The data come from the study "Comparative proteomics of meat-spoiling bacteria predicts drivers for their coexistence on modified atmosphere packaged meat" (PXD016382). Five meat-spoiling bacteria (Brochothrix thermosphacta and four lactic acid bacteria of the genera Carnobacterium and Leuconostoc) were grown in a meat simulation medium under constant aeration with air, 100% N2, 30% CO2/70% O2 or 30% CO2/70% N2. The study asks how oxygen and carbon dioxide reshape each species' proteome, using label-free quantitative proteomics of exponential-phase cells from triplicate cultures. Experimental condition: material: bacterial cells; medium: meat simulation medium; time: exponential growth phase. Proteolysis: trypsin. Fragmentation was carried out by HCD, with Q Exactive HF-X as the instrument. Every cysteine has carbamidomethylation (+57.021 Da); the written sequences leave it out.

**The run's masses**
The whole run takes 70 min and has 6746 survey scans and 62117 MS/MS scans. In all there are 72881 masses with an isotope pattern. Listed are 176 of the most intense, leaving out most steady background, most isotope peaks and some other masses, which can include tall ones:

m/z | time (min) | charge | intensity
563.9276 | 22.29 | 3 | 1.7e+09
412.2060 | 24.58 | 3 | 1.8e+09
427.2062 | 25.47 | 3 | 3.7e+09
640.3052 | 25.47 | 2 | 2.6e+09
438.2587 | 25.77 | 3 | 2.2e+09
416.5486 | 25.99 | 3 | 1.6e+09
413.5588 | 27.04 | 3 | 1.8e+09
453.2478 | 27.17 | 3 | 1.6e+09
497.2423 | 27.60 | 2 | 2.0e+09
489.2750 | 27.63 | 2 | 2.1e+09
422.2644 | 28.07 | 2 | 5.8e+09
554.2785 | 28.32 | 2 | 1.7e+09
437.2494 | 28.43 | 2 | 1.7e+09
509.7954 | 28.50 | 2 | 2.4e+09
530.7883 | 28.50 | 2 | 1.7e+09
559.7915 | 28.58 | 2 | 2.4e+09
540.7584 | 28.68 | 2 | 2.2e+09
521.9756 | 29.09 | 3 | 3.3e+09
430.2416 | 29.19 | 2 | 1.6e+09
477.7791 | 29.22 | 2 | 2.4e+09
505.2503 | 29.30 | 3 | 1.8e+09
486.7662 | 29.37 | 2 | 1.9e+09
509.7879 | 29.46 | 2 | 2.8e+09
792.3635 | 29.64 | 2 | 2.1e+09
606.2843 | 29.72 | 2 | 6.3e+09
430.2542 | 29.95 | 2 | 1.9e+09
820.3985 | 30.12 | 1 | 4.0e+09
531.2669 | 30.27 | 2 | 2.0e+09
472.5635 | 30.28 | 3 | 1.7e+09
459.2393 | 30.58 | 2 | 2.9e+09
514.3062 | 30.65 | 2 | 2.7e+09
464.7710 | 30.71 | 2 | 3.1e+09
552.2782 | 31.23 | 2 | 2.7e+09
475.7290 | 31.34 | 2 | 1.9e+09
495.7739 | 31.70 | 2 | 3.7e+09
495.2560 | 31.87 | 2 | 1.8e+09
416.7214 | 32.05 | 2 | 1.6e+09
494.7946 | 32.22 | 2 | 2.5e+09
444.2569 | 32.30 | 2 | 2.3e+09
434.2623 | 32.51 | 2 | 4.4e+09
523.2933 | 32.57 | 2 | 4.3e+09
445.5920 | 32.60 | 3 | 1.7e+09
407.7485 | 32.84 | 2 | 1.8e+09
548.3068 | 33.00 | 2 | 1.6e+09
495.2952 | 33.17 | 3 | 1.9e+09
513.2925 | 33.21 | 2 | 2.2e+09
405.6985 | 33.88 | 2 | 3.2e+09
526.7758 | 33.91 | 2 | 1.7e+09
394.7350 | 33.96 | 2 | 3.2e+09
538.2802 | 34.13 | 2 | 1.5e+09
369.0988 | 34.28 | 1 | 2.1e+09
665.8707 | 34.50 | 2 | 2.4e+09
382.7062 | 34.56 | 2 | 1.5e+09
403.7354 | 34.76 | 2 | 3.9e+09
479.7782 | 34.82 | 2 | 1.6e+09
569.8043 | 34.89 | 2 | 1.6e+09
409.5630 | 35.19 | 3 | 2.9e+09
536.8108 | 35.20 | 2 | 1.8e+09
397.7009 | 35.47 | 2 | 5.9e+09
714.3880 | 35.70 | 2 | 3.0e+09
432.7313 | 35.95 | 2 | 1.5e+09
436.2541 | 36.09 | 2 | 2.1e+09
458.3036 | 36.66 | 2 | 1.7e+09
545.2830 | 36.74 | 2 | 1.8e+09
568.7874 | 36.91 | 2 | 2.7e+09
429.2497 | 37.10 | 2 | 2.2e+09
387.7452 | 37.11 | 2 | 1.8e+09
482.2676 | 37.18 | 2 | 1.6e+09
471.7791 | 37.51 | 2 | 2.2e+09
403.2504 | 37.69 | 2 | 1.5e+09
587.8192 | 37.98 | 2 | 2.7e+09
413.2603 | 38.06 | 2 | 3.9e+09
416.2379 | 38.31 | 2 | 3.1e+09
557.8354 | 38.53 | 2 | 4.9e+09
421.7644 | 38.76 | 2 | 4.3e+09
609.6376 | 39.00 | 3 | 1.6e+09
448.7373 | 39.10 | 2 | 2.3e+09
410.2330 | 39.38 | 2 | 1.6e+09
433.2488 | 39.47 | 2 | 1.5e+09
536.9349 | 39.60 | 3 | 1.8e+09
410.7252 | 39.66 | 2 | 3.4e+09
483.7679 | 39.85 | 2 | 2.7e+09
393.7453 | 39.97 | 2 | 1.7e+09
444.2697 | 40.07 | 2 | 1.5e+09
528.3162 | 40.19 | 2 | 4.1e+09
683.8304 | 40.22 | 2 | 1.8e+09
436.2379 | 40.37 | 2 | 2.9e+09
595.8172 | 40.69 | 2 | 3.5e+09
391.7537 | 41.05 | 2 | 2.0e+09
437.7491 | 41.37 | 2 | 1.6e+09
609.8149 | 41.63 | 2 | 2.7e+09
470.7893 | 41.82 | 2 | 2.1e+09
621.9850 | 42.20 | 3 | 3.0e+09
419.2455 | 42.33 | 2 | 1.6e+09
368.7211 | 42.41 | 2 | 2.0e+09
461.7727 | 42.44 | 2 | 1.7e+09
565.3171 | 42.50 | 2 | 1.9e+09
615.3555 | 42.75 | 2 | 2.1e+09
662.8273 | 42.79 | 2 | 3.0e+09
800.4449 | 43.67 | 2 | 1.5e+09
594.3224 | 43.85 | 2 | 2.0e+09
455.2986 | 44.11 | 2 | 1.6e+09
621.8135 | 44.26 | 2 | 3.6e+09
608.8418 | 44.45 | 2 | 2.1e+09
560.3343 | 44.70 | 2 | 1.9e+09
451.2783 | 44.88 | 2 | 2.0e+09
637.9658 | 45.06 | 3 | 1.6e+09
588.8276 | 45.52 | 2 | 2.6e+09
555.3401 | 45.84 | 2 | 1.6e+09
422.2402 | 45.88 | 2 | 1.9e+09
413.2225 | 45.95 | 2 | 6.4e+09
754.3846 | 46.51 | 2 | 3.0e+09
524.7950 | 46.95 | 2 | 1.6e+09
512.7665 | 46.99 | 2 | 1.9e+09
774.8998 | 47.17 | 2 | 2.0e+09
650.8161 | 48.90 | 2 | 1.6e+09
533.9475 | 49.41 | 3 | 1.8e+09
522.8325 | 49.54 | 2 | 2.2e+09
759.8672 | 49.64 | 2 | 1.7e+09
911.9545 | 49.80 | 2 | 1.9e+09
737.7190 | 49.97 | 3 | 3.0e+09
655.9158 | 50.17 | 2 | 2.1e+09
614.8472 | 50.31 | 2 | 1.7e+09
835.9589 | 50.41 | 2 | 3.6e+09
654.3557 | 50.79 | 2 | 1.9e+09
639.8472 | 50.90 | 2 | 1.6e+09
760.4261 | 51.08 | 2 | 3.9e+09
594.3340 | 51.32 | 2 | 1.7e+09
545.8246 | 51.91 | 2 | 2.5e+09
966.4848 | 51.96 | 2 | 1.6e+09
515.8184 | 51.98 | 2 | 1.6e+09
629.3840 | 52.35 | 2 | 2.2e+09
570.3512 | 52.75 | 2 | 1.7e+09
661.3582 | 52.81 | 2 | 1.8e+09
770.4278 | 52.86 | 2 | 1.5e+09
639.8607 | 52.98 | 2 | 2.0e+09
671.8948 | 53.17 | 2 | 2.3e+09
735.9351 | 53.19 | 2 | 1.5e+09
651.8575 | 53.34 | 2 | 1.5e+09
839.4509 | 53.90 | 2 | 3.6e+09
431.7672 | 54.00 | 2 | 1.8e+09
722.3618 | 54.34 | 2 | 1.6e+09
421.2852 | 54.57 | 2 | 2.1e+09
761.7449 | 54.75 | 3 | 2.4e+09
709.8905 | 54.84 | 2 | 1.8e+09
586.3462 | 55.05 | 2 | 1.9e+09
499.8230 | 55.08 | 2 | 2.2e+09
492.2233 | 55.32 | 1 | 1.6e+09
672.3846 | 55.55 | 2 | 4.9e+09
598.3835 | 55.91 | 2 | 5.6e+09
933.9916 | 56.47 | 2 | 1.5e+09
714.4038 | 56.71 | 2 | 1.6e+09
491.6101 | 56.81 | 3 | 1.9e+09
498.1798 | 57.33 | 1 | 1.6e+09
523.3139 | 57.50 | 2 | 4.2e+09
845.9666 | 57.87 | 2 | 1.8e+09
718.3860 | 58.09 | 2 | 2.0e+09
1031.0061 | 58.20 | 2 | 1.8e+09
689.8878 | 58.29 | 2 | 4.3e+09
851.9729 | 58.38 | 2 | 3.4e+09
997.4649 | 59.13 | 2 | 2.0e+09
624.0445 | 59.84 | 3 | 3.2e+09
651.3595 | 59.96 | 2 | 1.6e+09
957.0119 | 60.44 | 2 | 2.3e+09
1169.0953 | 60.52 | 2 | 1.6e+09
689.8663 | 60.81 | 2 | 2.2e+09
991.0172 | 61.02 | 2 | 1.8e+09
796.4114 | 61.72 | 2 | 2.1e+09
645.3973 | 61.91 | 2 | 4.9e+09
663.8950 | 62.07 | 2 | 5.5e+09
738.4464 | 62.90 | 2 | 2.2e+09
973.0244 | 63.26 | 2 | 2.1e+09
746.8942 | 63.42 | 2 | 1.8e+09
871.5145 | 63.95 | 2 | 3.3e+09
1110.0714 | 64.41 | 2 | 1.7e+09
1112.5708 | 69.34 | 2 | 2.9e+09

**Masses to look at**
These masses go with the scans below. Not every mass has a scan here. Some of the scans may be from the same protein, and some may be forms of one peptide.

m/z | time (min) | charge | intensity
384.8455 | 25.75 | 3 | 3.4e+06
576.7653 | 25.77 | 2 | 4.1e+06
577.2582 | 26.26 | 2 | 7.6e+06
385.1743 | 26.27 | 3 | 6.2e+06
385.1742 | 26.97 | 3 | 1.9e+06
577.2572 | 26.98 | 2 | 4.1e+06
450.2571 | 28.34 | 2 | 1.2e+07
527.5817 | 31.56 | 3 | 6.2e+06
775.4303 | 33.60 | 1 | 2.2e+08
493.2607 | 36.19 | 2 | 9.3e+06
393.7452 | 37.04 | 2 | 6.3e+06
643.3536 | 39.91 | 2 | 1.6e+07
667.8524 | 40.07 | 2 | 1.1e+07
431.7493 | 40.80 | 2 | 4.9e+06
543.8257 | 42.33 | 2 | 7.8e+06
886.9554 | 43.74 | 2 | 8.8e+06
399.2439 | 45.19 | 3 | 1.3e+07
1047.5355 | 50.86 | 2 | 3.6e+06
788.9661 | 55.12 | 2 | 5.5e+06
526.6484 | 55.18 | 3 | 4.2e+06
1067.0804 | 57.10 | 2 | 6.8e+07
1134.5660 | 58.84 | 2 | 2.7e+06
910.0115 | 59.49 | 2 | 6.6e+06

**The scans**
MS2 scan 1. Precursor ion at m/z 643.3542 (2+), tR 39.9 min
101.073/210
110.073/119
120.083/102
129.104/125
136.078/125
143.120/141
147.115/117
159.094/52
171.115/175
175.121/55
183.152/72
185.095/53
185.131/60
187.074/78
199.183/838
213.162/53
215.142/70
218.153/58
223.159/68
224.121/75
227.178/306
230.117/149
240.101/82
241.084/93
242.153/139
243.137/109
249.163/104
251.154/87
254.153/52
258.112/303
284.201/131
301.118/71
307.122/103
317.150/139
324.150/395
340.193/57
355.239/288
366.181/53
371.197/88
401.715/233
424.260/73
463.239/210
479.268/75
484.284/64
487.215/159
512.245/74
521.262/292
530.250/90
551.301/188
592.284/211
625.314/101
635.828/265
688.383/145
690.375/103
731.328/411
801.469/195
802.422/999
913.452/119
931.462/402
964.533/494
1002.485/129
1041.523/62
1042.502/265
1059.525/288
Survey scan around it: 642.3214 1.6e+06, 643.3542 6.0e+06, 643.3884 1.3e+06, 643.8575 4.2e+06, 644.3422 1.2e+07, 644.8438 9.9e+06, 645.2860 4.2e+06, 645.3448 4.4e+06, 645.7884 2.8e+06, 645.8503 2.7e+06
Identified fragments: 147.115 y1 +K | 218.153 y2 +A | 463.239 y5 +GGM | 592.284 y6 +E | 802.422 y8 +PI | 401.715 y8(2+) | 931.462 y9 +E | 1059.525 y10 +Q | 227.178 b2 +II | 355.239 b3 +Q | 484.284 b4 +E | 129.104 y1-H2O | 913.452 y9-H2O | 1041.523 y10-H2O | 1042.502 y10-NH3 | 521.262 y10-H2O(2+) | 199.183 a2 | 187.074 internal EG | 215.142 internal IE-CO | 230.117 internal QE-CO | 240.101 internal QE-H2O | 242.153 internal IQ | 243.137 internal IE | 258.112 internal QE | 340.193 internal EPI | 371.197 internal IQE | 101.073 immonium Q
Peptide call: IIQEPIEGGMAK (0.99)
From: Homoserine dehydrogenase (CKN69_07985, A0A7Z8G4D8)
Further peaks fit a co-eluting peptide: WHYIGNLQTR, 2+, precursor 644.34. Ions: 175.121 y1 | 324.150 b2 | 487.215 b3 | 688.383 y6 | 801.469 y7 | 964.533 y8

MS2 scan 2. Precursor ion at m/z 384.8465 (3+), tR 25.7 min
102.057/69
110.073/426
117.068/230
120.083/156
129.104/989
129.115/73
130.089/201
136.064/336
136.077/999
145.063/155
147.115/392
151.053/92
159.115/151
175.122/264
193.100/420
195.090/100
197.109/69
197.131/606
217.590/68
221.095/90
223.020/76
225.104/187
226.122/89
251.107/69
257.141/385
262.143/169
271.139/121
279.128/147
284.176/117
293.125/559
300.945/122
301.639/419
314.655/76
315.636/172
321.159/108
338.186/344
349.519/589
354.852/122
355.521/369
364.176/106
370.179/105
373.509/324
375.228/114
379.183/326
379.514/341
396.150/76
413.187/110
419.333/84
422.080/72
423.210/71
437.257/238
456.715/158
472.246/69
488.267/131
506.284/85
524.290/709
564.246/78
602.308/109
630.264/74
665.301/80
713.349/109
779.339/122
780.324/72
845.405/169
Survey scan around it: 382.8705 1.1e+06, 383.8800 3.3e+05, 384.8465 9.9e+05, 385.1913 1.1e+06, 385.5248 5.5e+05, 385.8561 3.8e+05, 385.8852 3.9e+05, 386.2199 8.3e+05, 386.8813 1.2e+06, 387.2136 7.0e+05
Identified fragments: 147.115 y1 +K | 284.176 y2 +H | 488.267 y4 +GF | 602.308 y5 +N | 845.405 y7 +DQ | 145.063 b2 +SG | 129.104 y1-H2O | 130.089 y1-NH3 | 713.349 y6-NH3 | 117.068 a2 | 110.073 immonium H | 120.083 immonium F | 136.077 immonium Y
Peptide call: SGYDQNGFHK (0.99)
From: Peptidoglycan DD-metalloendopeptidase family protein (MX635_02610, A0A2R8A3V0)

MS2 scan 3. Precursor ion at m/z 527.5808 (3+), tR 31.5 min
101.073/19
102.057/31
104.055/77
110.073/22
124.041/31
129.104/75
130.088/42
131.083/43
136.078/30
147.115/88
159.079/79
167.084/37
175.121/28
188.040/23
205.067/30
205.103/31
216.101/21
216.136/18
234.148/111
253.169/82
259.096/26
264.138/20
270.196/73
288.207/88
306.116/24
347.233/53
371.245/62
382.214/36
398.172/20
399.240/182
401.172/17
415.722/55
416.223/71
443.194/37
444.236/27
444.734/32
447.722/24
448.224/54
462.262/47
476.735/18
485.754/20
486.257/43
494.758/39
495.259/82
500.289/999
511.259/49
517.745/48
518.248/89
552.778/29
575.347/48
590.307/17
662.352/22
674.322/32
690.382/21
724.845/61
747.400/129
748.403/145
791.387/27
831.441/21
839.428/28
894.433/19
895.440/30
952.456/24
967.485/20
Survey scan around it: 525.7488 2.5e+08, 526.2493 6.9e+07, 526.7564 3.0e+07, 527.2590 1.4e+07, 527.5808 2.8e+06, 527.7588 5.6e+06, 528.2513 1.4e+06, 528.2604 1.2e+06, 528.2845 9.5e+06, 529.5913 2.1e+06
Identified fragments: 147.115 y1 +K | 839.428 y7 | 967.485 y8 +Q | 552.778 y9(2+) +H | 674.322 y11(2+) +NE | 724.845 y12(2+) +T | 129.104 y1-H2O | 130.088 y1-NH3 | 205.103 a2 | 101.073 immonium Q | 102.057 immonium E | 104.055 immonium M | 110.073 immonium H | 136.078 immonium Y
Peptide call: MTNEHQSYEEALK at M+1 (0.90)
From: a variant or close relative of Homoserine dehydrogenase (CKN69_07985, A0A7Z8G4D8)

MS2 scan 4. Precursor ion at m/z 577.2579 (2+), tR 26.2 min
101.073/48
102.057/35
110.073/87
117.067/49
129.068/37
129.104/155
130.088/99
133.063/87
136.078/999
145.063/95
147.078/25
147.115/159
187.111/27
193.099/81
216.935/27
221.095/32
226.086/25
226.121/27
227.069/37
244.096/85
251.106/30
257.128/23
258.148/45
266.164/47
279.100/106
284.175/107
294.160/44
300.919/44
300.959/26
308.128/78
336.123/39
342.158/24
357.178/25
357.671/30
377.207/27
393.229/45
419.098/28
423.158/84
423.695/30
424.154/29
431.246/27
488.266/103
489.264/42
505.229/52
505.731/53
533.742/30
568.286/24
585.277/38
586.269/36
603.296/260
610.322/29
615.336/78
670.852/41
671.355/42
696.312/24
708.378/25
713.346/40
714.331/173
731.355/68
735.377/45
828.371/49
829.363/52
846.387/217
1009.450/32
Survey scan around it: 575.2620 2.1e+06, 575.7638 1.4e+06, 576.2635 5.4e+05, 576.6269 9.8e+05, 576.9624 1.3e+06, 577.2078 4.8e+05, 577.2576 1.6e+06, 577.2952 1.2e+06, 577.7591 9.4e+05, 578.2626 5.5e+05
Compared with scan 2, the neutral mass is about 0.98 Da heavier. The peaks in common include scan 2's b2, y1, y2 and y4. Moved by the same mass: scan 2's y5 to 603.296, y7 to 846.387.
Identified fragments: 147.115 y1 +K | 284.175 y2 +H | 431.246 y3 +F | 488.266 y4 +G | 603.296 y5 +N[Deamidated] | 731.355 y6 +Q | 846.387 y7 +D | 423.695 y7(2+) | 1009.450 y8 +Y | 505.229 y8(2+) | 533.742 y9(2+) +G | 145.063 b2 +SG | 308.128 b3 +Y | 423.158 b4 +D | 129.104 y1-H2O | 130.088 y1-NH3 | 266.164 y2-H2O | 586.269 y5-NH3 | 714.331 y6-NH3 | 357.671 y6-NH3(2+) | 828.371 y7-H2O | 829.363 y7-NH3 | 117.067 a2 | 193.099 internal GY-CO | 221.095 internal GY | 244.096 internal DQ | 251.106 internal YD-CO | 279.100 internal YD | 336.123 internal GYD | 342.158 internal GFH | 101.073 immonium Q | 110.073 immonium H | 136.078 immonium Y | 505.731 y8(2+) 13C
Peptide call: SGYDQN[Deamidated]GFHK (0.99)
From: Peptidoglycan DD-metalloendopeptidase family protein (MX635_02610, A0A2R8A3V0)

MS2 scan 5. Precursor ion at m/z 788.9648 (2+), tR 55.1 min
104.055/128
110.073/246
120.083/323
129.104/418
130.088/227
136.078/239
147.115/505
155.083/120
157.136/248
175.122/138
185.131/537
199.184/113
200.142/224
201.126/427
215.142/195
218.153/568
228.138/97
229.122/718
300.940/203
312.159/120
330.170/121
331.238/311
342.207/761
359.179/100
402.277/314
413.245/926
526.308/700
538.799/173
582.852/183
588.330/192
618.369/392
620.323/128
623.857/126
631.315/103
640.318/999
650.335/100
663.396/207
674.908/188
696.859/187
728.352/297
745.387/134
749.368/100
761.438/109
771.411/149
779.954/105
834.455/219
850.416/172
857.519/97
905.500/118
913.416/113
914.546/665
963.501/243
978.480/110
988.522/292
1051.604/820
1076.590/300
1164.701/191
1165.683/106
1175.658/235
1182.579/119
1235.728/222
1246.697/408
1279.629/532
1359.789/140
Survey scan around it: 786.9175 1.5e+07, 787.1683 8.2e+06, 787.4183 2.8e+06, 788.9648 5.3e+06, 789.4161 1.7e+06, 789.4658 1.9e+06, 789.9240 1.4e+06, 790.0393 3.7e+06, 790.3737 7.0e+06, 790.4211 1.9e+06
Identified fragments: 147.115 y1 +K | 218.153 y2 +A | 331.238 y3 +L | 402.277 y4 +A | 857.519 y8 | 914.546 y9 +G | 1051.604 y10 +H | 526.308 y10(2+) | 582.852 y11(2+) +L | 1235.728 y12 +A | 618.369 y12(2+) | 674.908 y13(2+) +I | 229.122 b2 +DL | 342.207 b3 +I | 413.245 b4 +A | 663.396 b6 +LH | 834.455 b8 +GN | 963.501 b9 +E | 1076.590 b10 +L | 538.799 b10(2+) | 1175.658 b11 +V | 588.330 b11(2+) | 1246.697 b12 +A | 623.857 b12(2+) | 1359.789 b13 +L | 129.104 y1-H2O | 130.088 y1-NH3 | 200.142 y2-H2O | 201.126 a2 | 779.954 precursor-H2O(2+) | 157.136 internal IA-CO | 185.131 internal IA | 110.073 immonium H
Peptide call: DLIALHGNELVALAK (0.99)
From: Homoserine dehydrogenase (CKN69_07985, A0A7Z8G4D8)

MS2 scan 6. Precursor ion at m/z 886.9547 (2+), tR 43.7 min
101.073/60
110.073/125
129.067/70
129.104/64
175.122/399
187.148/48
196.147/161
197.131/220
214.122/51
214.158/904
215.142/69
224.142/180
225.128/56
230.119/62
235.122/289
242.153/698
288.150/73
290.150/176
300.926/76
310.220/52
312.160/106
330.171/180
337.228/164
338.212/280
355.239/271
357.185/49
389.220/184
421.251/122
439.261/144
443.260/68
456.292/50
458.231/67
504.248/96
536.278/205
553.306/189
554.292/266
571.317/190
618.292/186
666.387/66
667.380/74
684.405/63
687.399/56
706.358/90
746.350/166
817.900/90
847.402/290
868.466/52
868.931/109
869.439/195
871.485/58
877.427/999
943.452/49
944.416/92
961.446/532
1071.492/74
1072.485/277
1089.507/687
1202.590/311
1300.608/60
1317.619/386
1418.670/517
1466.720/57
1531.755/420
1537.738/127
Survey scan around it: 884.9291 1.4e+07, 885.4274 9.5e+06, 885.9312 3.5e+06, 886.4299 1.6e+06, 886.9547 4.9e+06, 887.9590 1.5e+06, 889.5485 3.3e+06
Identified fragments: 175.122 y1 +R | 290.150 y2 +D | 389.220 y3 +V | 504.248 y4 +D | 618.292 y5 +N | 746.350 y6 +Q | 847.402 y7 +T | 961.446 y8 +N | 1089.507 y9 +Q | 1202.590 y10 +I | 1317.619 y11 +D | 1418.670 y12 +T | 1531.755 y13 +L | 242.153 b2 +QI | 355.239 b3 +L | 456.292 b4 +T | 571.317 b5 +D | 684.405 b6 +I | 944.416 y8-NH3 | 1071.492 y9-H2O | 1072.485 y9-NH3 | 224.142 b2-H2O | 225.128 b2-NH3 | 337.228 b3-H2O | 338.212 b3-NH3 | 439.261 b4-NH3 | 553.306 b5-H2O | 554.292 b5-NH3 | 666.387 b6-H2O | 667.380 b6-NH3 | 1466.720 b13-NH3 | 101.073 a1 | 214.158 a2 | 187.148 internal LT-CO | 197.131 internal LT-H2O | 215.142 internal LT | 312.160 internal LTD-H2O | 330.171 internal LTD | 443.260 internal ILTD | 458.231 internal TDIQ
Peptide call: QILTDIQNTQNDVDR (0.99)
From: Peptidoglycan DD-metalloendopeptidase family protein (MX635_02610, A0A2R8A3V0)

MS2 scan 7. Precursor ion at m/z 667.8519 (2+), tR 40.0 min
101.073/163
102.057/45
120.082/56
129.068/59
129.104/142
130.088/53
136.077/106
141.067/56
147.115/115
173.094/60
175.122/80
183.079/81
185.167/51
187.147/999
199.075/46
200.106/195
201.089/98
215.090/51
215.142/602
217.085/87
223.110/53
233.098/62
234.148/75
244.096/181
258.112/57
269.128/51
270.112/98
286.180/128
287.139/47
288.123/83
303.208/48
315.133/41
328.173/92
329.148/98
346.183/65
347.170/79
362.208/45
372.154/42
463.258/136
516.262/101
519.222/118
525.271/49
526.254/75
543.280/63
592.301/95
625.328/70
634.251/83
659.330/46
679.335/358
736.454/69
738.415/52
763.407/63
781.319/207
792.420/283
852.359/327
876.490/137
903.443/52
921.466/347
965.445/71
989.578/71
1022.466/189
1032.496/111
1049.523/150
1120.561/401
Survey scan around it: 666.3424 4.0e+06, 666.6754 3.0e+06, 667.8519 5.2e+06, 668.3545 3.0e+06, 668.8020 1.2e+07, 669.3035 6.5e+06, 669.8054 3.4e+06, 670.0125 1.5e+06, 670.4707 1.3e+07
Identified fragments: 147.115 y1 +K | 234.148 y2 +S | 362.208 y3 +Q | 463.258 y4 +T | 592.301 y5 +E | 679.335 y6 +S | 792.420 y7 +L | 921.466 y8 +E | 1049.523 y9 +Q | 1120.561 y10 +A | 215.142 b2 +TL | 286.180 b3 +A | 543.280 b5 +QE | 129.104 y1-H2O | 130.088 y1-NH3 | 1032.496 y9-NH3 | 516.262 y9-H2O(2+) | 525.271 b5-H2O | 526.254 b5-NH3 | 187.147 a2 | 199.075 internal SE-H2O | 200.106 internal AQ | 217.085 internal SE | 258.112 internal QE | 329.148 internal AQE | 101.073 immonium Q | 102.057 immonium E
Peptide call: TLAQELSETQSK (0.99)
From: Peptidoglycan DD-metalloendopeptidase family protein (MX635_02610, A0A2R8A3V0)
Further peaks fit a co-eluting peptide: GADAGLAFDGDGDR, 2+, precursor 668.80. Ions: 129.068 b2 | 175.122 y1 | 244.096 b3 | 315.133 b4 | 347.170 y3 | 372.154 b5 | 519.222 y5 | 634.251 y6 | 781.319 y7 | 852.359 y8 | 965.445 y9 | 1022.466 y10

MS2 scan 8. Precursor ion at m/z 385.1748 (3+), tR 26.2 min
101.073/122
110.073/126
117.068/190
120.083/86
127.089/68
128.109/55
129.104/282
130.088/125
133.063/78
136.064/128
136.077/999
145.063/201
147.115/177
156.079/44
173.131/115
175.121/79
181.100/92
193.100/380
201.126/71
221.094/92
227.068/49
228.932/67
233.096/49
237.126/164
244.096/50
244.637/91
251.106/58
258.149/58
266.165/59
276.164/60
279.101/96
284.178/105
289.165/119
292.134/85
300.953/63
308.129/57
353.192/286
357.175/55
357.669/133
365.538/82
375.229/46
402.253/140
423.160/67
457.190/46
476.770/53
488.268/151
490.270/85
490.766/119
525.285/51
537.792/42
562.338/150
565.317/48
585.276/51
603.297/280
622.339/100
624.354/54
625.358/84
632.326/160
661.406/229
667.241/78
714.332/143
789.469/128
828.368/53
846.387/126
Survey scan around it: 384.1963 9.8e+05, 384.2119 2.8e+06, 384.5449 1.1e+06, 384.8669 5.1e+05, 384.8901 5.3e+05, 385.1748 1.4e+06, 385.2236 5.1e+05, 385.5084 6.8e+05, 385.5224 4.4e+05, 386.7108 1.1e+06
Same neutral mass as scan 4, in a different charge state and at about the same time. Shared peaks include scan 4's b2, b3, b4, y1, y2, y4, y5 and y7.
Identified fragments: 147.115 y1 +K | 284.178 y2 +H | 488.268 y4 +GF | 244.637 y4(2+) | 603.297 y5 +N[Deamidated] | 846.387 y7 +DQ | 145.063 b2 +SG | 308.129 b3 +Y | 423.160 b4 +D | 129.104 y1-H2O | 130.088 y1-NH3 | 266.165 y2-H2O | 714.332 y6-NH3 | 357.669 y6-NH3(2+) | 828.368 y7-H2O | 117.068 a2 | 457.190 internal N[Deamidated]GFH | 101.073 immonium Q | 110.073 immonium H | 120.083 immonium F | 136.077 immonium Y
Peptide call: SGYDQN[Deamidated]GFHK (0.99)
From: Peptidoglycan DD-metalloendopeptidase family protein (MX635_02610, A0A2R8A3V0)

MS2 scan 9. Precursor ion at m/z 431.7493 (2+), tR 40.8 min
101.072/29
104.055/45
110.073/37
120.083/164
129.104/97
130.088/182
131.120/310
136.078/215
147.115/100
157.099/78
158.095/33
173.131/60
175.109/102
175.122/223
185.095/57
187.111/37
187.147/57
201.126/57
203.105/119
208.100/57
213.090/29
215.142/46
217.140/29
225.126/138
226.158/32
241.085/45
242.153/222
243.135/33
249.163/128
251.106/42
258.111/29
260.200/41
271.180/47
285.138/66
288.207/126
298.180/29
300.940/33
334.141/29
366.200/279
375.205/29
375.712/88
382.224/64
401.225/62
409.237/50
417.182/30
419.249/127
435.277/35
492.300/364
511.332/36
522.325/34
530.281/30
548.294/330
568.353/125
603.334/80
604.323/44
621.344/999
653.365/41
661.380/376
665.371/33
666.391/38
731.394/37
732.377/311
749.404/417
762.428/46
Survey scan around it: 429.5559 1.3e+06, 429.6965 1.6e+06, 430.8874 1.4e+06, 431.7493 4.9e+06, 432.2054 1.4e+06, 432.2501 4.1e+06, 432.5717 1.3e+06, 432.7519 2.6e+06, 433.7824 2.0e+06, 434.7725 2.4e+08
Identified fragments: 175.122 y1 +R | 288.207 y2 +L | 435.277 y3 +F | 492.300 y4 +G | 621.344 y5 +E | 749.404 y6 +Q | 375.205 y6(2+) | 242.153 b2 +IQ | 158.095 y1-NH3 | 271.180 y2-NH3 | 603.334 y5-H2O | 731.394 y6-H2O | 732.377 y6-NH3 | 366.200 y6-H2O(2+) | 225.126 b2-NH3 | 258.111 internal QE | 101.072 immonium Q | 120.083 immonium F
Peptide call: IQEGFLR (0.99)
From: Sugar ABC transporter ATP-binding protein (CKN69_07085, A0A7Z8G4X4)
Further peaks fit a co-eluting peptide: TTIEIMR, 2+, precursor 432.24. Ions: 203.105 b2 | 419.249 y3 | 548.294 y4 | 661.380 y5 | 762.428 y6

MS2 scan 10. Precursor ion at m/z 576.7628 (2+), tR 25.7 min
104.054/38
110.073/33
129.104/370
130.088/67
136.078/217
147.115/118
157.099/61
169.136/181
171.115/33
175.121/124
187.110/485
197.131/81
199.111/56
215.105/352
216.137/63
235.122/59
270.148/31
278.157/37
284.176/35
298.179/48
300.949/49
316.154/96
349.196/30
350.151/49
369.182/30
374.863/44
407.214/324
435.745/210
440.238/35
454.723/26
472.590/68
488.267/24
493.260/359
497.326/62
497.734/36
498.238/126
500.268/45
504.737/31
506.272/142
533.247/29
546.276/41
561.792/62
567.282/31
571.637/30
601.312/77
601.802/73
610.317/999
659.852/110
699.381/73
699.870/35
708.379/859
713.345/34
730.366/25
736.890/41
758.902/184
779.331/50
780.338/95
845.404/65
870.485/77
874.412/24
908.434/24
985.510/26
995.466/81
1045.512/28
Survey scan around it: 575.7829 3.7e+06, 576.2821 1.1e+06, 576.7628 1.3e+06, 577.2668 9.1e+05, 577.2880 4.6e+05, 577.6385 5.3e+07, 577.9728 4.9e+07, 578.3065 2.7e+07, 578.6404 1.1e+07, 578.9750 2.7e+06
The same neutral mass as scan 2, in a different charge state and at about the same time. Recurring here: that scan's y1, y2, y4 and y7.
Identified fragments: 147.115 y1 +K | 284.176 y2 +H | 488.267 y4 +GF | 730.366 y6 +QN | 845.404 y7 +D | 504.737 y8(2+) +Y | 533.247 y9(2+) +G | 129.104 y1-H2O | 130.088 y1-NH3 | 713.345 y6-NH3 | 110.073 immonium H | 136.078 immonium Y
Peptide call: SGYDQNGFHK (0.90)
From: Peptidoglycan DD-metalloendopeptidase family protein (MX635_02610, A0A2R8A3V0)

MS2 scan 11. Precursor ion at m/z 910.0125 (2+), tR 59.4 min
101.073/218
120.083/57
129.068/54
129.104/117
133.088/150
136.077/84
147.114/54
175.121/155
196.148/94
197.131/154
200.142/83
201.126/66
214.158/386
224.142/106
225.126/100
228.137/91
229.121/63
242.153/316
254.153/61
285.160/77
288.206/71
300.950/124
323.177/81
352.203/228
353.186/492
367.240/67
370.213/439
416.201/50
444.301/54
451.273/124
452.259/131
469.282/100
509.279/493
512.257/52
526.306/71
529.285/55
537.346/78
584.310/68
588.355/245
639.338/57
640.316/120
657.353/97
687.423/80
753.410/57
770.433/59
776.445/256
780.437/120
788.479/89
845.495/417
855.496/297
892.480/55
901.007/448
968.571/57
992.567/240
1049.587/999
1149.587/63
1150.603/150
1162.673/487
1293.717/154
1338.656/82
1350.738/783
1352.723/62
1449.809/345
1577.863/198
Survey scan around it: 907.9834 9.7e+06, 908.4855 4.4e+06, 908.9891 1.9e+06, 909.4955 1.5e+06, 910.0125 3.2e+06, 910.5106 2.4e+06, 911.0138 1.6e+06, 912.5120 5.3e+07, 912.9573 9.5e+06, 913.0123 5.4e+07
Identified fragments: 175.121 y1 +R | 288.206 y2 +I | 444.301 y4 +GV | 588.355 y6 +GS | 687.423 y7 +V | 788.479 y8 +T | 845.495 y9 +G | 992.567 y10 +F | 1049.587 y11 +G | 1162.673 y12 +L | 1293.717 y13 +M | 1350.738 y14 +G | 1449.809 y15 +V | 1577.863 y16 +Q | 242.153 b2 +QI | 370.213 b3 +Q | 469.282 b4 +V | 526.306 b5 +G | 657.353 b6 +M | 770.433 b7 +L | 780.437 y16-H2O(2+) | 224.142 b2-H2O | 225.126 b2-NH3 | 352.203 b3-H2O | 353.186 b3-NH3 | 451.273 b4-H2O | 452.259 b4-NH3 | 509.279 b5-NH3 | 639.338 b6-H2O | 640.316 b6-NH3 | 753.410 b7-NH3 | 101.073 a1 | 214.158 a2 | 901.007 precursor-H2O(2+) | 200.142 internal QV-CO | 201.126 internal TV | 228.137 internal QV | 285.160 internal QVG | 416.201 internal QVGM | 120.083 immonium F
Peptide call: QIQVGMLGFGTVGSGVIR (0.99)
From: Homoserine dehydrogenase (CKN69_07985, A0A7Z8G4D8)

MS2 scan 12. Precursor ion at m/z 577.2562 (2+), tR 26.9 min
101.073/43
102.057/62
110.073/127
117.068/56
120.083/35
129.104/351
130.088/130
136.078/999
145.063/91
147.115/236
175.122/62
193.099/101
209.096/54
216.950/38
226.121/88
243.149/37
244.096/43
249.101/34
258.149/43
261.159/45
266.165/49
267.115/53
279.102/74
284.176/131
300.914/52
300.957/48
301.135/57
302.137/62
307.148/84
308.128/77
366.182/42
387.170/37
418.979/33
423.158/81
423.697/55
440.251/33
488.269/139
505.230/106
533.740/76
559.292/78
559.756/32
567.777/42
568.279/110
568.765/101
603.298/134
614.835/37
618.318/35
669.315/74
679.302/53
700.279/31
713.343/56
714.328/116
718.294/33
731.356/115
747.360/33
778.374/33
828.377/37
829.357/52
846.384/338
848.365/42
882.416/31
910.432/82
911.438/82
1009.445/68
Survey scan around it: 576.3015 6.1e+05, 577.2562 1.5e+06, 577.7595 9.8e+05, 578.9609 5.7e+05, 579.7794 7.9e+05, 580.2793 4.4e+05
The same precursor as scan 4. Shared peaks include that scan's y4, y5, y6, y7, y7(2+), y8, y8(2+) and y9(2+).
Identified fragments: 147.115 y1 +K | 284.176 y2 +H | 488.269 y4 +GF | 603.298 y5 +N[Deamidated] | 731.356 y6 +Q | 366.182 y6(2+) | 846.384 y7 +D | 423.697 y7(2+) | 1009.445 y8 +Y | 505.230 y8(2+) | 533.740 y9(2+) +G | 145.063 b2 +SG | 308.128 b3 +Y | 423.158 b4 +D | 129.104 y1-H2O | 130.088 y1-NH3 | 266.165 y2-H2O | 714.328 y6-NH3 | 828.377 y7-H2O | 829.357 y7-NH3 | 117.068 a2 | 244.096 internal DQ | 279.102 internal YD | 101.073 immonium Q | 110.073 immonium H | 120.083 immonium F | 136.078 immonium Y
Peptide call: SGYDQN[Deamidated]GFHK (0.99)
From: Peptidoglycan DD-metalloendopeptidase family protein (MX635_02610, A0A2R8A3V0)

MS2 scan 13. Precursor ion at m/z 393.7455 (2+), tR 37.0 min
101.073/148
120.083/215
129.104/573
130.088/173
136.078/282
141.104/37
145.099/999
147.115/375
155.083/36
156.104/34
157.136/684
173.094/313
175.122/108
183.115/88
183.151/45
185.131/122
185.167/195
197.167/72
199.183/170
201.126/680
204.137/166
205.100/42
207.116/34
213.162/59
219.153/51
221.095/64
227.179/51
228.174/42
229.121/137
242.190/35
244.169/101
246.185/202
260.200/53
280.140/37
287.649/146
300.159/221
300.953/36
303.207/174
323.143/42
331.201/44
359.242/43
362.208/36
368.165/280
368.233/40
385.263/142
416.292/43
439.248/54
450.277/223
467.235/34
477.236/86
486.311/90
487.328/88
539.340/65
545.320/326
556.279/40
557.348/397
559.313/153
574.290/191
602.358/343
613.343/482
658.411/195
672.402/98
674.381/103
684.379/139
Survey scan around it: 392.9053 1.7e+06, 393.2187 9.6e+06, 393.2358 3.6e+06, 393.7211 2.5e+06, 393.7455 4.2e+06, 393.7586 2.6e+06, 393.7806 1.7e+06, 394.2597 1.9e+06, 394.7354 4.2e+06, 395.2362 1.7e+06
Identified fragments: 147.115 y1 +K | 204.137 y2 +G | 303.207 y3 +V | 416.292 y4 +I | 487.328 y5 +A | 244.169 y5(2+) | 602.358 y6 +D | 185.131 b2 +AI | 300.159 b3 +D | 129.104 y1-H2O | 130.088 y1-NH3 | 157.136 a2
Peptide call: AIDAIVGK (0.99)
From: Sugar ABC transporter ATP-binding protein (CKN69_07085, A0A7Z8G4X4)

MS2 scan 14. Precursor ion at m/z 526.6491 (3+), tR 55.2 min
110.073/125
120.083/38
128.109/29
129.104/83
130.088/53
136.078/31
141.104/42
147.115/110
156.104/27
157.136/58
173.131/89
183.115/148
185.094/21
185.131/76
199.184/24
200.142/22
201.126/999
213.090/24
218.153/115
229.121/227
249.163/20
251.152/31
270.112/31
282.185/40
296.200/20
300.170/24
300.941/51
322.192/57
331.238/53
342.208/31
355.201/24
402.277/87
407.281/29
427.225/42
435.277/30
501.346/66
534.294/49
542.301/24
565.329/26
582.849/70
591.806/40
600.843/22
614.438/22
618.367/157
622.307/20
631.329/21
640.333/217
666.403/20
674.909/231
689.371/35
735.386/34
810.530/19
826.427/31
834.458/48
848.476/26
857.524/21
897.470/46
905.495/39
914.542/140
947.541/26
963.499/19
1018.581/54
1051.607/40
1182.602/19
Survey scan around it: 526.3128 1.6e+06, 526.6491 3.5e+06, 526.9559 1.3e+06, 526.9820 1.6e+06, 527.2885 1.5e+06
Identified fragments: 147.115 y1 +K | 218.153 y2 +A | 331.238 y3 +L | 402.277 y4 +A | 501.346 y5 +V | 614.438 y6 +L | 857.524 y8 +NE | 914.542 y9 +G | 1051.607 y10 +H | 582.849 y11(2+) +L | 618.367 y12(2+) +A | 674.909 y13(2+) +I | 229.121 b2 +DL | 342.208 b3 +I | 834.458 b8 | 963.499 b9 +E | 129.104 y1-H2O | 130.088 y1-NH3 | 200.142 y2-H2O | 666.403 y13-NH3(2+) | 201.126 a2 | 157.136 internal IA-CO | 185.131 internal IA | 251.152 internal LH | 322.192 internal ALH | 435.277 internal IALH | 110.073 immonium H
Peptide call: DLIALHGNELVALAK at M+1 (0.99)
From: Homoserine dehydrogenase (CKN69_07985, A0A7Z8G4D8)

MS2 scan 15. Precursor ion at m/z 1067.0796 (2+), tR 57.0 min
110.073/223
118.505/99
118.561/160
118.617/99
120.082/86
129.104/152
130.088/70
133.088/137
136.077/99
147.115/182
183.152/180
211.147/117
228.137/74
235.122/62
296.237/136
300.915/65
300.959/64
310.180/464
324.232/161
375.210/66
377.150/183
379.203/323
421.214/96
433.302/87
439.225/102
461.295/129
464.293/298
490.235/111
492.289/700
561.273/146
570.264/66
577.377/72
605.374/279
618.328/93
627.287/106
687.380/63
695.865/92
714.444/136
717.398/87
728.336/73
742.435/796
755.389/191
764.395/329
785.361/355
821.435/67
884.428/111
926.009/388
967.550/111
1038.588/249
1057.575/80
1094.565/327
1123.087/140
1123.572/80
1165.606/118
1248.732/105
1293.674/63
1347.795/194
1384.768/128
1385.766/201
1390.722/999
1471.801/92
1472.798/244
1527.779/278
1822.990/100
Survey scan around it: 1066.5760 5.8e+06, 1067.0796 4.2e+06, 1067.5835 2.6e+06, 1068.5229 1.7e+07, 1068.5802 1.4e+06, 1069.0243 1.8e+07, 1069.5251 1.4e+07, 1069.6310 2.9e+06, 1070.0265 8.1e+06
Identified fragments: 147.115 y1 +K | 618.328 y7 | 717.398 y8 +V | 1384.768 y15 | 1471.801 y16 +S | 377.150 b3 +DFN | 490.235 b4 +L | 561.273 b5 +A | 129.104 y1-H2O | 130.088 y1-NH3 | 492.289 y11-NH3(2+) | 926.009 y20-H2O(2+) | 884.428 b9-NH3 | 375.210 internal FNL | 120.082 immonium F | 1385.766 y15 13C | 1472.798 y16 13C
Peptide call: DFNLAVSPGETVAIVGQTGAGK at M+2 (0.85); alternatively anything else (0.15)
From: Sugar ABC transporter ATP-binding protein (CKN69_07085, A0A7Z8G4X4)

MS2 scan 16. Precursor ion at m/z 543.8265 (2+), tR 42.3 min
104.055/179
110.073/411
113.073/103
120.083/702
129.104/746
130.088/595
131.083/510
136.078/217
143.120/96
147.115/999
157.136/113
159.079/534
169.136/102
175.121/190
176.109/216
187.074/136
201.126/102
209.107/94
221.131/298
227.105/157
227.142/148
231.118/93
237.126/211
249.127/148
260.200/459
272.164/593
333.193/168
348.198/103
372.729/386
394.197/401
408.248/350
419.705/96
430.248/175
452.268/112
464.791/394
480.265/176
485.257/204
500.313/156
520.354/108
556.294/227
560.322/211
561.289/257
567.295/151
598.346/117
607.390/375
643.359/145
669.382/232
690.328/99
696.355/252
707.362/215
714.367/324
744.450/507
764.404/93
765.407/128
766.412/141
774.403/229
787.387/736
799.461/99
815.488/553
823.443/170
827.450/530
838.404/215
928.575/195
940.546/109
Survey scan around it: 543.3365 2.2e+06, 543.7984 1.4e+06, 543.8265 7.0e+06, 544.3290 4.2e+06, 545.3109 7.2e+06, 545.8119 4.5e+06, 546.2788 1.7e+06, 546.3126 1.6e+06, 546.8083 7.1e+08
Identified fragments: 147.115 y1 +K | 260.200 y2 +I | 520.354 y4 +FI | 607.390 y5 +S | 744.450 y6 +H | 372.729 y6(2+) | 815.488 y7 +A | 408.248 y7(2+) | 928.575 y8 +L | 464.791 y8(2+) | 500.313 y9(2+) +A | 159.079 b2 +SA | 272.164 b3 +L | 480.265 b5 +AH | 567.295 b6 +S | 714.367 b7 +F | 827.450 b8 +I | 940.546 b9 +I | 129.104 y1-H2O | 130.088 y1-NH3 | 696.355 b7-H2O | 131.083 a2 | 452.268 a5 | 799.461 a8 | 209.107 internal AH | 348.198 internal SFI | 485.257 internal HSFI | 110.073 immonium H | 120.083 immonium F
Peptide call: SALAHSFIIK (0.99)
From: Sugar ABC transporter ATP-binding protein (CKN69_07085, A0A7Z8G4X4)

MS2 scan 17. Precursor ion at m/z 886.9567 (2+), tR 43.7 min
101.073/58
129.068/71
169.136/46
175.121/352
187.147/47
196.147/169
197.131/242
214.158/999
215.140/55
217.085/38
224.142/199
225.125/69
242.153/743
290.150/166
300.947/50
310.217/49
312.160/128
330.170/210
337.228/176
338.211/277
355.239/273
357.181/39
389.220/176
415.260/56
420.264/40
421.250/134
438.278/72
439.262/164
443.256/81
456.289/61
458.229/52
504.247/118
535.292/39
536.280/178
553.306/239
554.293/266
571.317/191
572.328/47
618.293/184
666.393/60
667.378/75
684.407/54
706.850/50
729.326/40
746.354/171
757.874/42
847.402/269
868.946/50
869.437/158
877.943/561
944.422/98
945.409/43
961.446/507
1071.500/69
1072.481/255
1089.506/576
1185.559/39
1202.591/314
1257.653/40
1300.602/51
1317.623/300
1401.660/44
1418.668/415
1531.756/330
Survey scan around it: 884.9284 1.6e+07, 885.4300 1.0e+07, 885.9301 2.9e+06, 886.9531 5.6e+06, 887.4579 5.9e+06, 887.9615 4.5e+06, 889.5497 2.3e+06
The same precursor as scan 6 and at about the same time. Recurring here: scan 6's y6, y7, y8, y9, y10, y11, y12 and y13.
Identified fragments: 175.121 y1 +R | 290.150 y2 +D | 389.220 y3 +V | 504.247 y4 +D | 618.293 y5 +N | 746.354 y6 +Q | 847.402 y7 +T | 961.446 y8 +N | 1089.506 y9 +Q | 1202.591 y10 +I | 1317.623 y11 +D | 1418.668 y12 +T | 1531.756 y13 +L | 242.153 b2 +QI | 355.239 b3 +L | 456.289 b4 +T | 571.317 b5 +D | 684.407 b6 +I | 729.326 y6-NH3 | 944.422 y8-NH3 | 1071.500 y9-H2O | 1072.481 y9-NH3 | 1185.559 y10-NH3 | 1300.602 y11-NH3 | 757.874 y13-NH3(2+) | 224.142 b2-H2O | 225.125 b2-NH3 | 337.228 b3-H2O | 338.211 b3-NH3 | 438.278 b4-H2O | 439.262 b4-NH3 | 553.306 b5-H2O | 554.293 b5-NH3 | 666.393 b6-H2O | 667.378 b6-NH3 | 101.073 a1 | 214.158 a2 | 877.943 precursor-H2O(2+) | 187.147 internal LT-CO | 197.131 internal LT-H2O | 215.140 internal LT | 217.085 internal TD | 312.160 internal LTD-H2O | 330.170 internal LTD | 357.181 internal DIQ | 443.256 internal ILTD | 458.229 internal TDIQ
Peptide call: QILTDIQNTQNDVDR (0.99)
From: Peptidoglycan DD-metalloendopeptidase family protein (MX635_02610, A0A2R8A3V0)

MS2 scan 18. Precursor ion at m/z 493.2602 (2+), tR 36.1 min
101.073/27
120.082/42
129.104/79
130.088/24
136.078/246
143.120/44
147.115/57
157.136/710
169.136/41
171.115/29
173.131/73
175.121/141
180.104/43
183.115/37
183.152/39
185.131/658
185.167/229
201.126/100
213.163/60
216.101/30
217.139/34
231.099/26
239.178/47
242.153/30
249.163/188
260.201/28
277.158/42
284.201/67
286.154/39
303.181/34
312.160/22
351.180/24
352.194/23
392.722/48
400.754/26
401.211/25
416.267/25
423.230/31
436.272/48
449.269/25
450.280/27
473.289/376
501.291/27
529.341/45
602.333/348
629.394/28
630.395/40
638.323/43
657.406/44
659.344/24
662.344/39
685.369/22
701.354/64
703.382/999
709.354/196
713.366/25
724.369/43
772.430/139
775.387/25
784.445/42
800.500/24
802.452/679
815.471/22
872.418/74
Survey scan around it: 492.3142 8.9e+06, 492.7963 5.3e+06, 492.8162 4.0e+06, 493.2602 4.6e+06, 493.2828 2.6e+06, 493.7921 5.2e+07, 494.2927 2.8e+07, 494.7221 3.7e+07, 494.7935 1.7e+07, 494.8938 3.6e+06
Identified fragments: 147.115 y1 +K | 423.230 y3 +FE | 638.323 y5 +SQ | 709.354 y6 +A | 872.418 y7 +Y | 277.158 b2 +LY | 129.104 y1-H2O | 130.088 y1-NH3 | 249.163 a2 | 101.073 immonium Q | 120.082 immonium F | 136.078 immonium Y
Peptide call: LYASQFEK (0.90)
From: Sugar ABC transporter ATP-binding protein (CKN69_07085, A0A7Z8G4X4)
Further peaks fit a co-eluting peptide: ALVTEGIQR, 2+, precursor 493.79. Ions: 175.121 y1 | 185.131 b2 | 284.201 b3 | 303.181 y2 | 416.267 y3 | 473.289 y4 | 602.333 y5 | 703.382 y6 | 802.452 y7

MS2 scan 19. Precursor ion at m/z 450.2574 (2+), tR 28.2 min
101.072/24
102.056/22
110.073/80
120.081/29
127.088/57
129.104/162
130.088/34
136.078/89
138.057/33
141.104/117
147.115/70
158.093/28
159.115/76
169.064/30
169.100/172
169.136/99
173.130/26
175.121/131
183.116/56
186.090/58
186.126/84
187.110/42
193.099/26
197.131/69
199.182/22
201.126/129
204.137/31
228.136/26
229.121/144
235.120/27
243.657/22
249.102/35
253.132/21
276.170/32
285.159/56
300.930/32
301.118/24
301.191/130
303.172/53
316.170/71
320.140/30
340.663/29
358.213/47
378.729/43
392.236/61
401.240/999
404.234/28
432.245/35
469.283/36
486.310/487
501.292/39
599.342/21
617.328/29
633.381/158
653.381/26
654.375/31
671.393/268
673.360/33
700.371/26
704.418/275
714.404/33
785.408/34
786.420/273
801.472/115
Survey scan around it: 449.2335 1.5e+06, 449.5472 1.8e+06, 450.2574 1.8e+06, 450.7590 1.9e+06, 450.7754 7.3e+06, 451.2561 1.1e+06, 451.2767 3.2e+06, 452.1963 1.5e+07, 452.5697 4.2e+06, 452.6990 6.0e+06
Identified fragments: 175.121 y1 +R | 276.170 y2 +T | 486.310 y4 +PI | 243.657 y4(2+) | 671.393 y6 +GQ | 786.420 y7 +D | 229.121 b2 +ID | 158.093 y1-NH3 | 469.283 y4-NH3 | 653.381 y6-H2O | 201.126 a2 | 301.118 internal DGQ | 101.072 immonium Q
Peptide call: IDGQPITR (0.98)
From: Sugar ABC transporter ATP-binding protein (CKN69_07085, A0A7Z8G4X4)

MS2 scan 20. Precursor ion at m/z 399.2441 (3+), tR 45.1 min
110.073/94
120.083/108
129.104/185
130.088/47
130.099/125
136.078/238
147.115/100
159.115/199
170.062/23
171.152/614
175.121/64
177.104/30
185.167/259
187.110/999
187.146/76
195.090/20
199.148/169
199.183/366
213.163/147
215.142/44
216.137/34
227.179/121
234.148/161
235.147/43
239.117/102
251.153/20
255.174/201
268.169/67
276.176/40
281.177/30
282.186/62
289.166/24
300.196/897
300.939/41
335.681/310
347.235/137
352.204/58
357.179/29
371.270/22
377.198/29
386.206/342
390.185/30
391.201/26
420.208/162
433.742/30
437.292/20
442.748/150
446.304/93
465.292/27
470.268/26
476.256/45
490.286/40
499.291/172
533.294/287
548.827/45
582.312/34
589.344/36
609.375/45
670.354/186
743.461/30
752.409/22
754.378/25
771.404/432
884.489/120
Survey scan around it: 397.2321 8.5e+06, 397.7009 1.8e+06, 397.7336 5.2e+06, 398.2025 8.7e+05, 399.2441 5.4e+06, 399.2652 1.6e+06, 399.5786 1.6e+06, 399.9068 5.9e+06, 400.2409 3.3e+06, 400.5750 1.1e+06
Identified fragments: 175.121 y1 +R | 289.166 y2 +N | 420.208 y3 +M | 533.294 y4 +L | 670.354 y5 +H | 335.681 y5(2+) | 771.404 y6 +T | 386.206 y6(2+) | 884.489 y7 +I | 442.748 y7(2+) | 499.291 y8(2+) +I | 548.827 y9(2+) +V | 199.148 b2 +VV | 754.378 y6-NH3 | 377.198 y6-H2O(2+) | 433.742 y7-H2O(2+) | 490.286 y8-H2O(2+) | 171.152 a2 | 352.204 internal ITH | 465.292 internal IITH | 110.073 immonium H
Peptide call: VVIITHLMNR (0.99)
From: Homoserine dehydrogenase (CKN69_07985, A0A7Z8G4D8)
Further peaks fit a co-eluting peptide: FKAEIYVLSK, 3+, precursor 399.91. Ions: 147.115 y1 | 234.148 y2 | 276.176 b2 | 347.235 y3 | 446.304 y4 | 476.256 b4 | 589.344 b5 | 752.409 b6

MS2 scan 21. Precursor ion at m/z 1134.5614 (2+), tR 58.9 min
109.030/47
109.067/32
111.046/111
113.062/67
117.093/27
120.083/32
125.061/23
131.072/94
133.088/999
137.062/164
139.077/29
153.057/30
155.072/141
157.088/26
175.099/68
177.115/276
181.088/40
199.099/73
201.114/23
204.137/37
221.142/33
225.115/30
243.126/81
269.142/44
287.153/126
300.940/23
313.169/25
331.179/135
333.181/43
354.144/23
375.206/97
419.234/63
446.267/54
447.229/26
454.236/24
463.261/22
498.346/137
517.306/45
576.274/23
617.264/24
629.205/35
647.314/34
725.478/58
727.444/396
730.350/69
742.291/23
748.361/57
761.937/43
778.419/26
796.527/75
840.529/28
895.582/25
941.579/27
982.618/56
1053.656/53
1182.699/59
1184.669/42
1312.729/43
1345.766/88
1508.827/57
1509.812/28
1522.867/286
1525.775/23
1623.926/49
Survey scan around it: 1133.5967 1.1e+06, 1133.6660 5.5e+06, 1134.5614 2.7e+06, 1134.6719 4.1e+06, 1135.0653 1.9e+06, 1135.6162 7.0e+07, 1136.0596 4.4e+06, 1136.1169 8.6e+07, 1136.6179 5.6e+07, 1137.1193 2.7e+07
Identified fragments: 498.346 y4 | 725.478 y7 +GGI | 895.582 y9 +VA | 982.618 y10 +S | 1053.656 y11 +A | 1182.699 y12 +E | 1345.766 y13 +Y | 1508.827 y14 +Y | 354.144 b3-H2O | 629.205 b5-H2O | 742.291 b6-H2O
Peptide call: ENQCDLYYEASVAGGIPILR (0.90)
From: Homoserine dehydrogenase (CKN69_07985, A0A7Z8G4D8)

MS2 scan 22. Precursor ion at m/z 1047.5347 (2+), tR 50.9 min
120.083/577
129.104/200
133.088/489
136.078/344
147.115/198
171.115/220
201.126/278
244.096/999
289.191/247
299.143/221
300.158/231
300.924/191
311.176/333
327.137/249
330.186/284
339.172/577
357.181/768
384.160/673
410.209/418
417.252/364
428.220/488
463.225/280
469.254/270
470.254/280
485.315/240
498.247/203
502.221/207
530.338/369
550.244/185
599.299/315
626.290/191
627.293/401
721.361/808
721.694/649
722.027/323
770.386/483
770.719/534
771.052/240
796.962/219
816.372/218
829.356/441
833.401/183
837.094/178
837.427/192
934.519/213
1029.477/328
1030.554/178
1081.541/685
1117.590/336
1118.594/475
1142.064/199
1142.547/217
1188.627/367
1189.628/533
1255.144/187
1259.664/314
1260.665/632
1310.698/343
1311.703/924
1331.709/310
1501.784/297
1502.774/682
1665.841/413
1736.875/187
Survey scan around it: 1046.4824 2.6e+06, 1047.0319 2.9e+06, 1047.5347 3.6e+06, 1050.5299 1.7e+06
Identified fragments: 147.115 y1 +K | 289.191 y3 +AA | 417.252 y4 +Q | 530.338 y5 +I | 1030.554 y9 | 1117.590 y10 +S | 1188.627 y11 +A | 1259.664 y12 +A | 244.096 b2 +EN | 357.181 b3 +I | 428.220 b4 +A | 129.104 y1-H2O | 201.126 y2-NH3 | 339.172 b3-H2O | 410.209 b4-H2O | 136.078 immonium Y | 1118.594 y10 13C | 1189.628 y11 13C | 1260.665 y12 13C
Peptide call: ENIAYGNAAASEEEIIQAAK at M+2 (0.70); alternatively ENIAYGN[Deamidated]AAASEEEIIQAAK at M+1 (0.30)
Deamidation and a 13C precursor both add about 1 Da.
From: Sugar ABC transporter ATP-binding protein (CKN69_07085, A0A7Z8G4X4)

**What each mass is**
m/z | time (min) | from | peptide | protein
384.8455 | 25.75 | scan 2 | SGYDQNGFHK | Peptidoglycan DD-metalloendopeptidase family protein (A0A2R8A3V0)
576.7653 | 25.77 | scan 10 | SGYDQNGFHK | Peptidoglycan DD-metalloendopeptidase family protein (A0A2R8A3V0)
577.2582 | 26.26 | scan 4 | SGYDQN[Deamidated]GFHK | Peptidoglycan DD-metalloendopeptidase family protein (A0A2R8A3V0)
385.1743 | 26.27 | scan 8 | SGYDQN[Deamidated]GFHK | Peptidoglycan DD-metalloendopeptidase family protein (A0A2R8A3V0)
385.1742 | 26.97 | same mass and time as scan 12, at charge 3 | SGYDQN[Deamidated]GFHK | Peptidoglycan DD-metalloendopeptidase family protein (A0A2R8A3V0)
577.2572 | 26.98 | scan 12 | SGYDQN[Deamidated]GFHK | Peptidoglycan DD-metalloendopeptidase family protein (A0A2R8A3V0)
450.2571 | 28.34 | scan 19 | IDGQPITR | Sugar ABC transporter ATP-binding protein (A0A7Z8G4X4)
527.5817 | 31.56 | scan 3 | MTNEHQSYEEALK at M+1 | a variant or close relative of Homoserine dehydrogenase (A0A7Z8G4D8)
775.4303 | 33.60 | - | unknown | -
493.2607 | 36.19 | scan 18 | LYASQFEK | Sugar ABC transporter ATP-binding protein (A0A7Z8G4X4)
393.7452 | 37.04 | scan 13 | AIDAIVGK | Sugar ABC transporter ATP-binding protein (A0A7Z8G4X4)
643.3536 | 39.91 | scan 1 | IIQEPIEGGMAK | Homoserine dehydrogenase (A0A7Z8G4D8)
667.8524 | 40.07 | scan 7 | TLAQELSETQSK | Peptidoglycan DD-metalloendopeptidase family protein (A0A2R8A3V0)
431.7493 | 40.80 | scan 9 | IQEGFLR | Sugar ABC transporter ATP-binding protein (A0A7Z8G4X4)
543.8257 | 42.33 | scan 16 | SALAHSFIIK | Sugar ABC transporter ATP-binding protein (A0A7Z8G4X4)
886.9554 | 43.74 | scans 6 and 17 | QILTDIQNTQNDVDR | Peptidoglycan DD-metalloendopeptidase family protein (A0A2R8A3V0)
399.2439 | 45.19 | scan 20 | VVIITHLMNR | Homoserine dehydrogenase (A0A7Z8G4D8)
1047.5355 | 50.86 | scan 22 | ENIAYGNAAASEEEIIQAAK at M+2 (uncertain) | Sugar ABC transporter ATP-binding protein (A0A7Z8G4X4)
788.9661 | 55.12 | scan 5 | DLIALHGNELVALAK | Homoserine dehydrogenase (A0A7Z8G4D8)
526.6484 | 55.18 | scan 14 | DLIALHGNELVALAK at M+1 | Homoserine dehydrogenase (A0A7Z8G4D8)
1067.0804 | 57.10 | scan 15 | DFNLAVSPGETVAIVGQTGAGK at M+2 | Sugar ABC transporter ATP-binding protein (A0A7Z8G4X4)
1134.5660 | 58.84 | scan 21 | ENQCDLYYEASVAGGIPILR | Homoserine dehydrogenase (A0A7Z8G4D8)
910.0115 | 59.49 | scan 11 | QIQVGMLGFGTVGSGVIR | Homoserine dehydrogenase (A0A7Z8G4D8)

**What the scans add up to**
- Scans 1, 3, 5, 11, 14, 20 and 21: 6 peptides of Homoserine dehydrogenase (CKN69_07985, A0A7Z8G4D8) or of its close relatives.
- Scans 2, 4, 6, 7, 8, 10, 12 and 17: 3 peptides of Peptidoglycan DD-metalloendopeptidase family protein (MX635_02610, A0A2R8A3V0). These scans cover residues 71-85, 177-188 and 307-316 of its 423 residues.
- Scans 9, 13, 15, 16, 18, 19 and 22: 7 peptides of Sugar ABC transporter ATP-binding protein (CKN69_07085, A0A7Z8G4X4). These scans cover residues 48-55, 363-384, 404-411, 437-466, 520-526 and 576-583 of its 583 residues.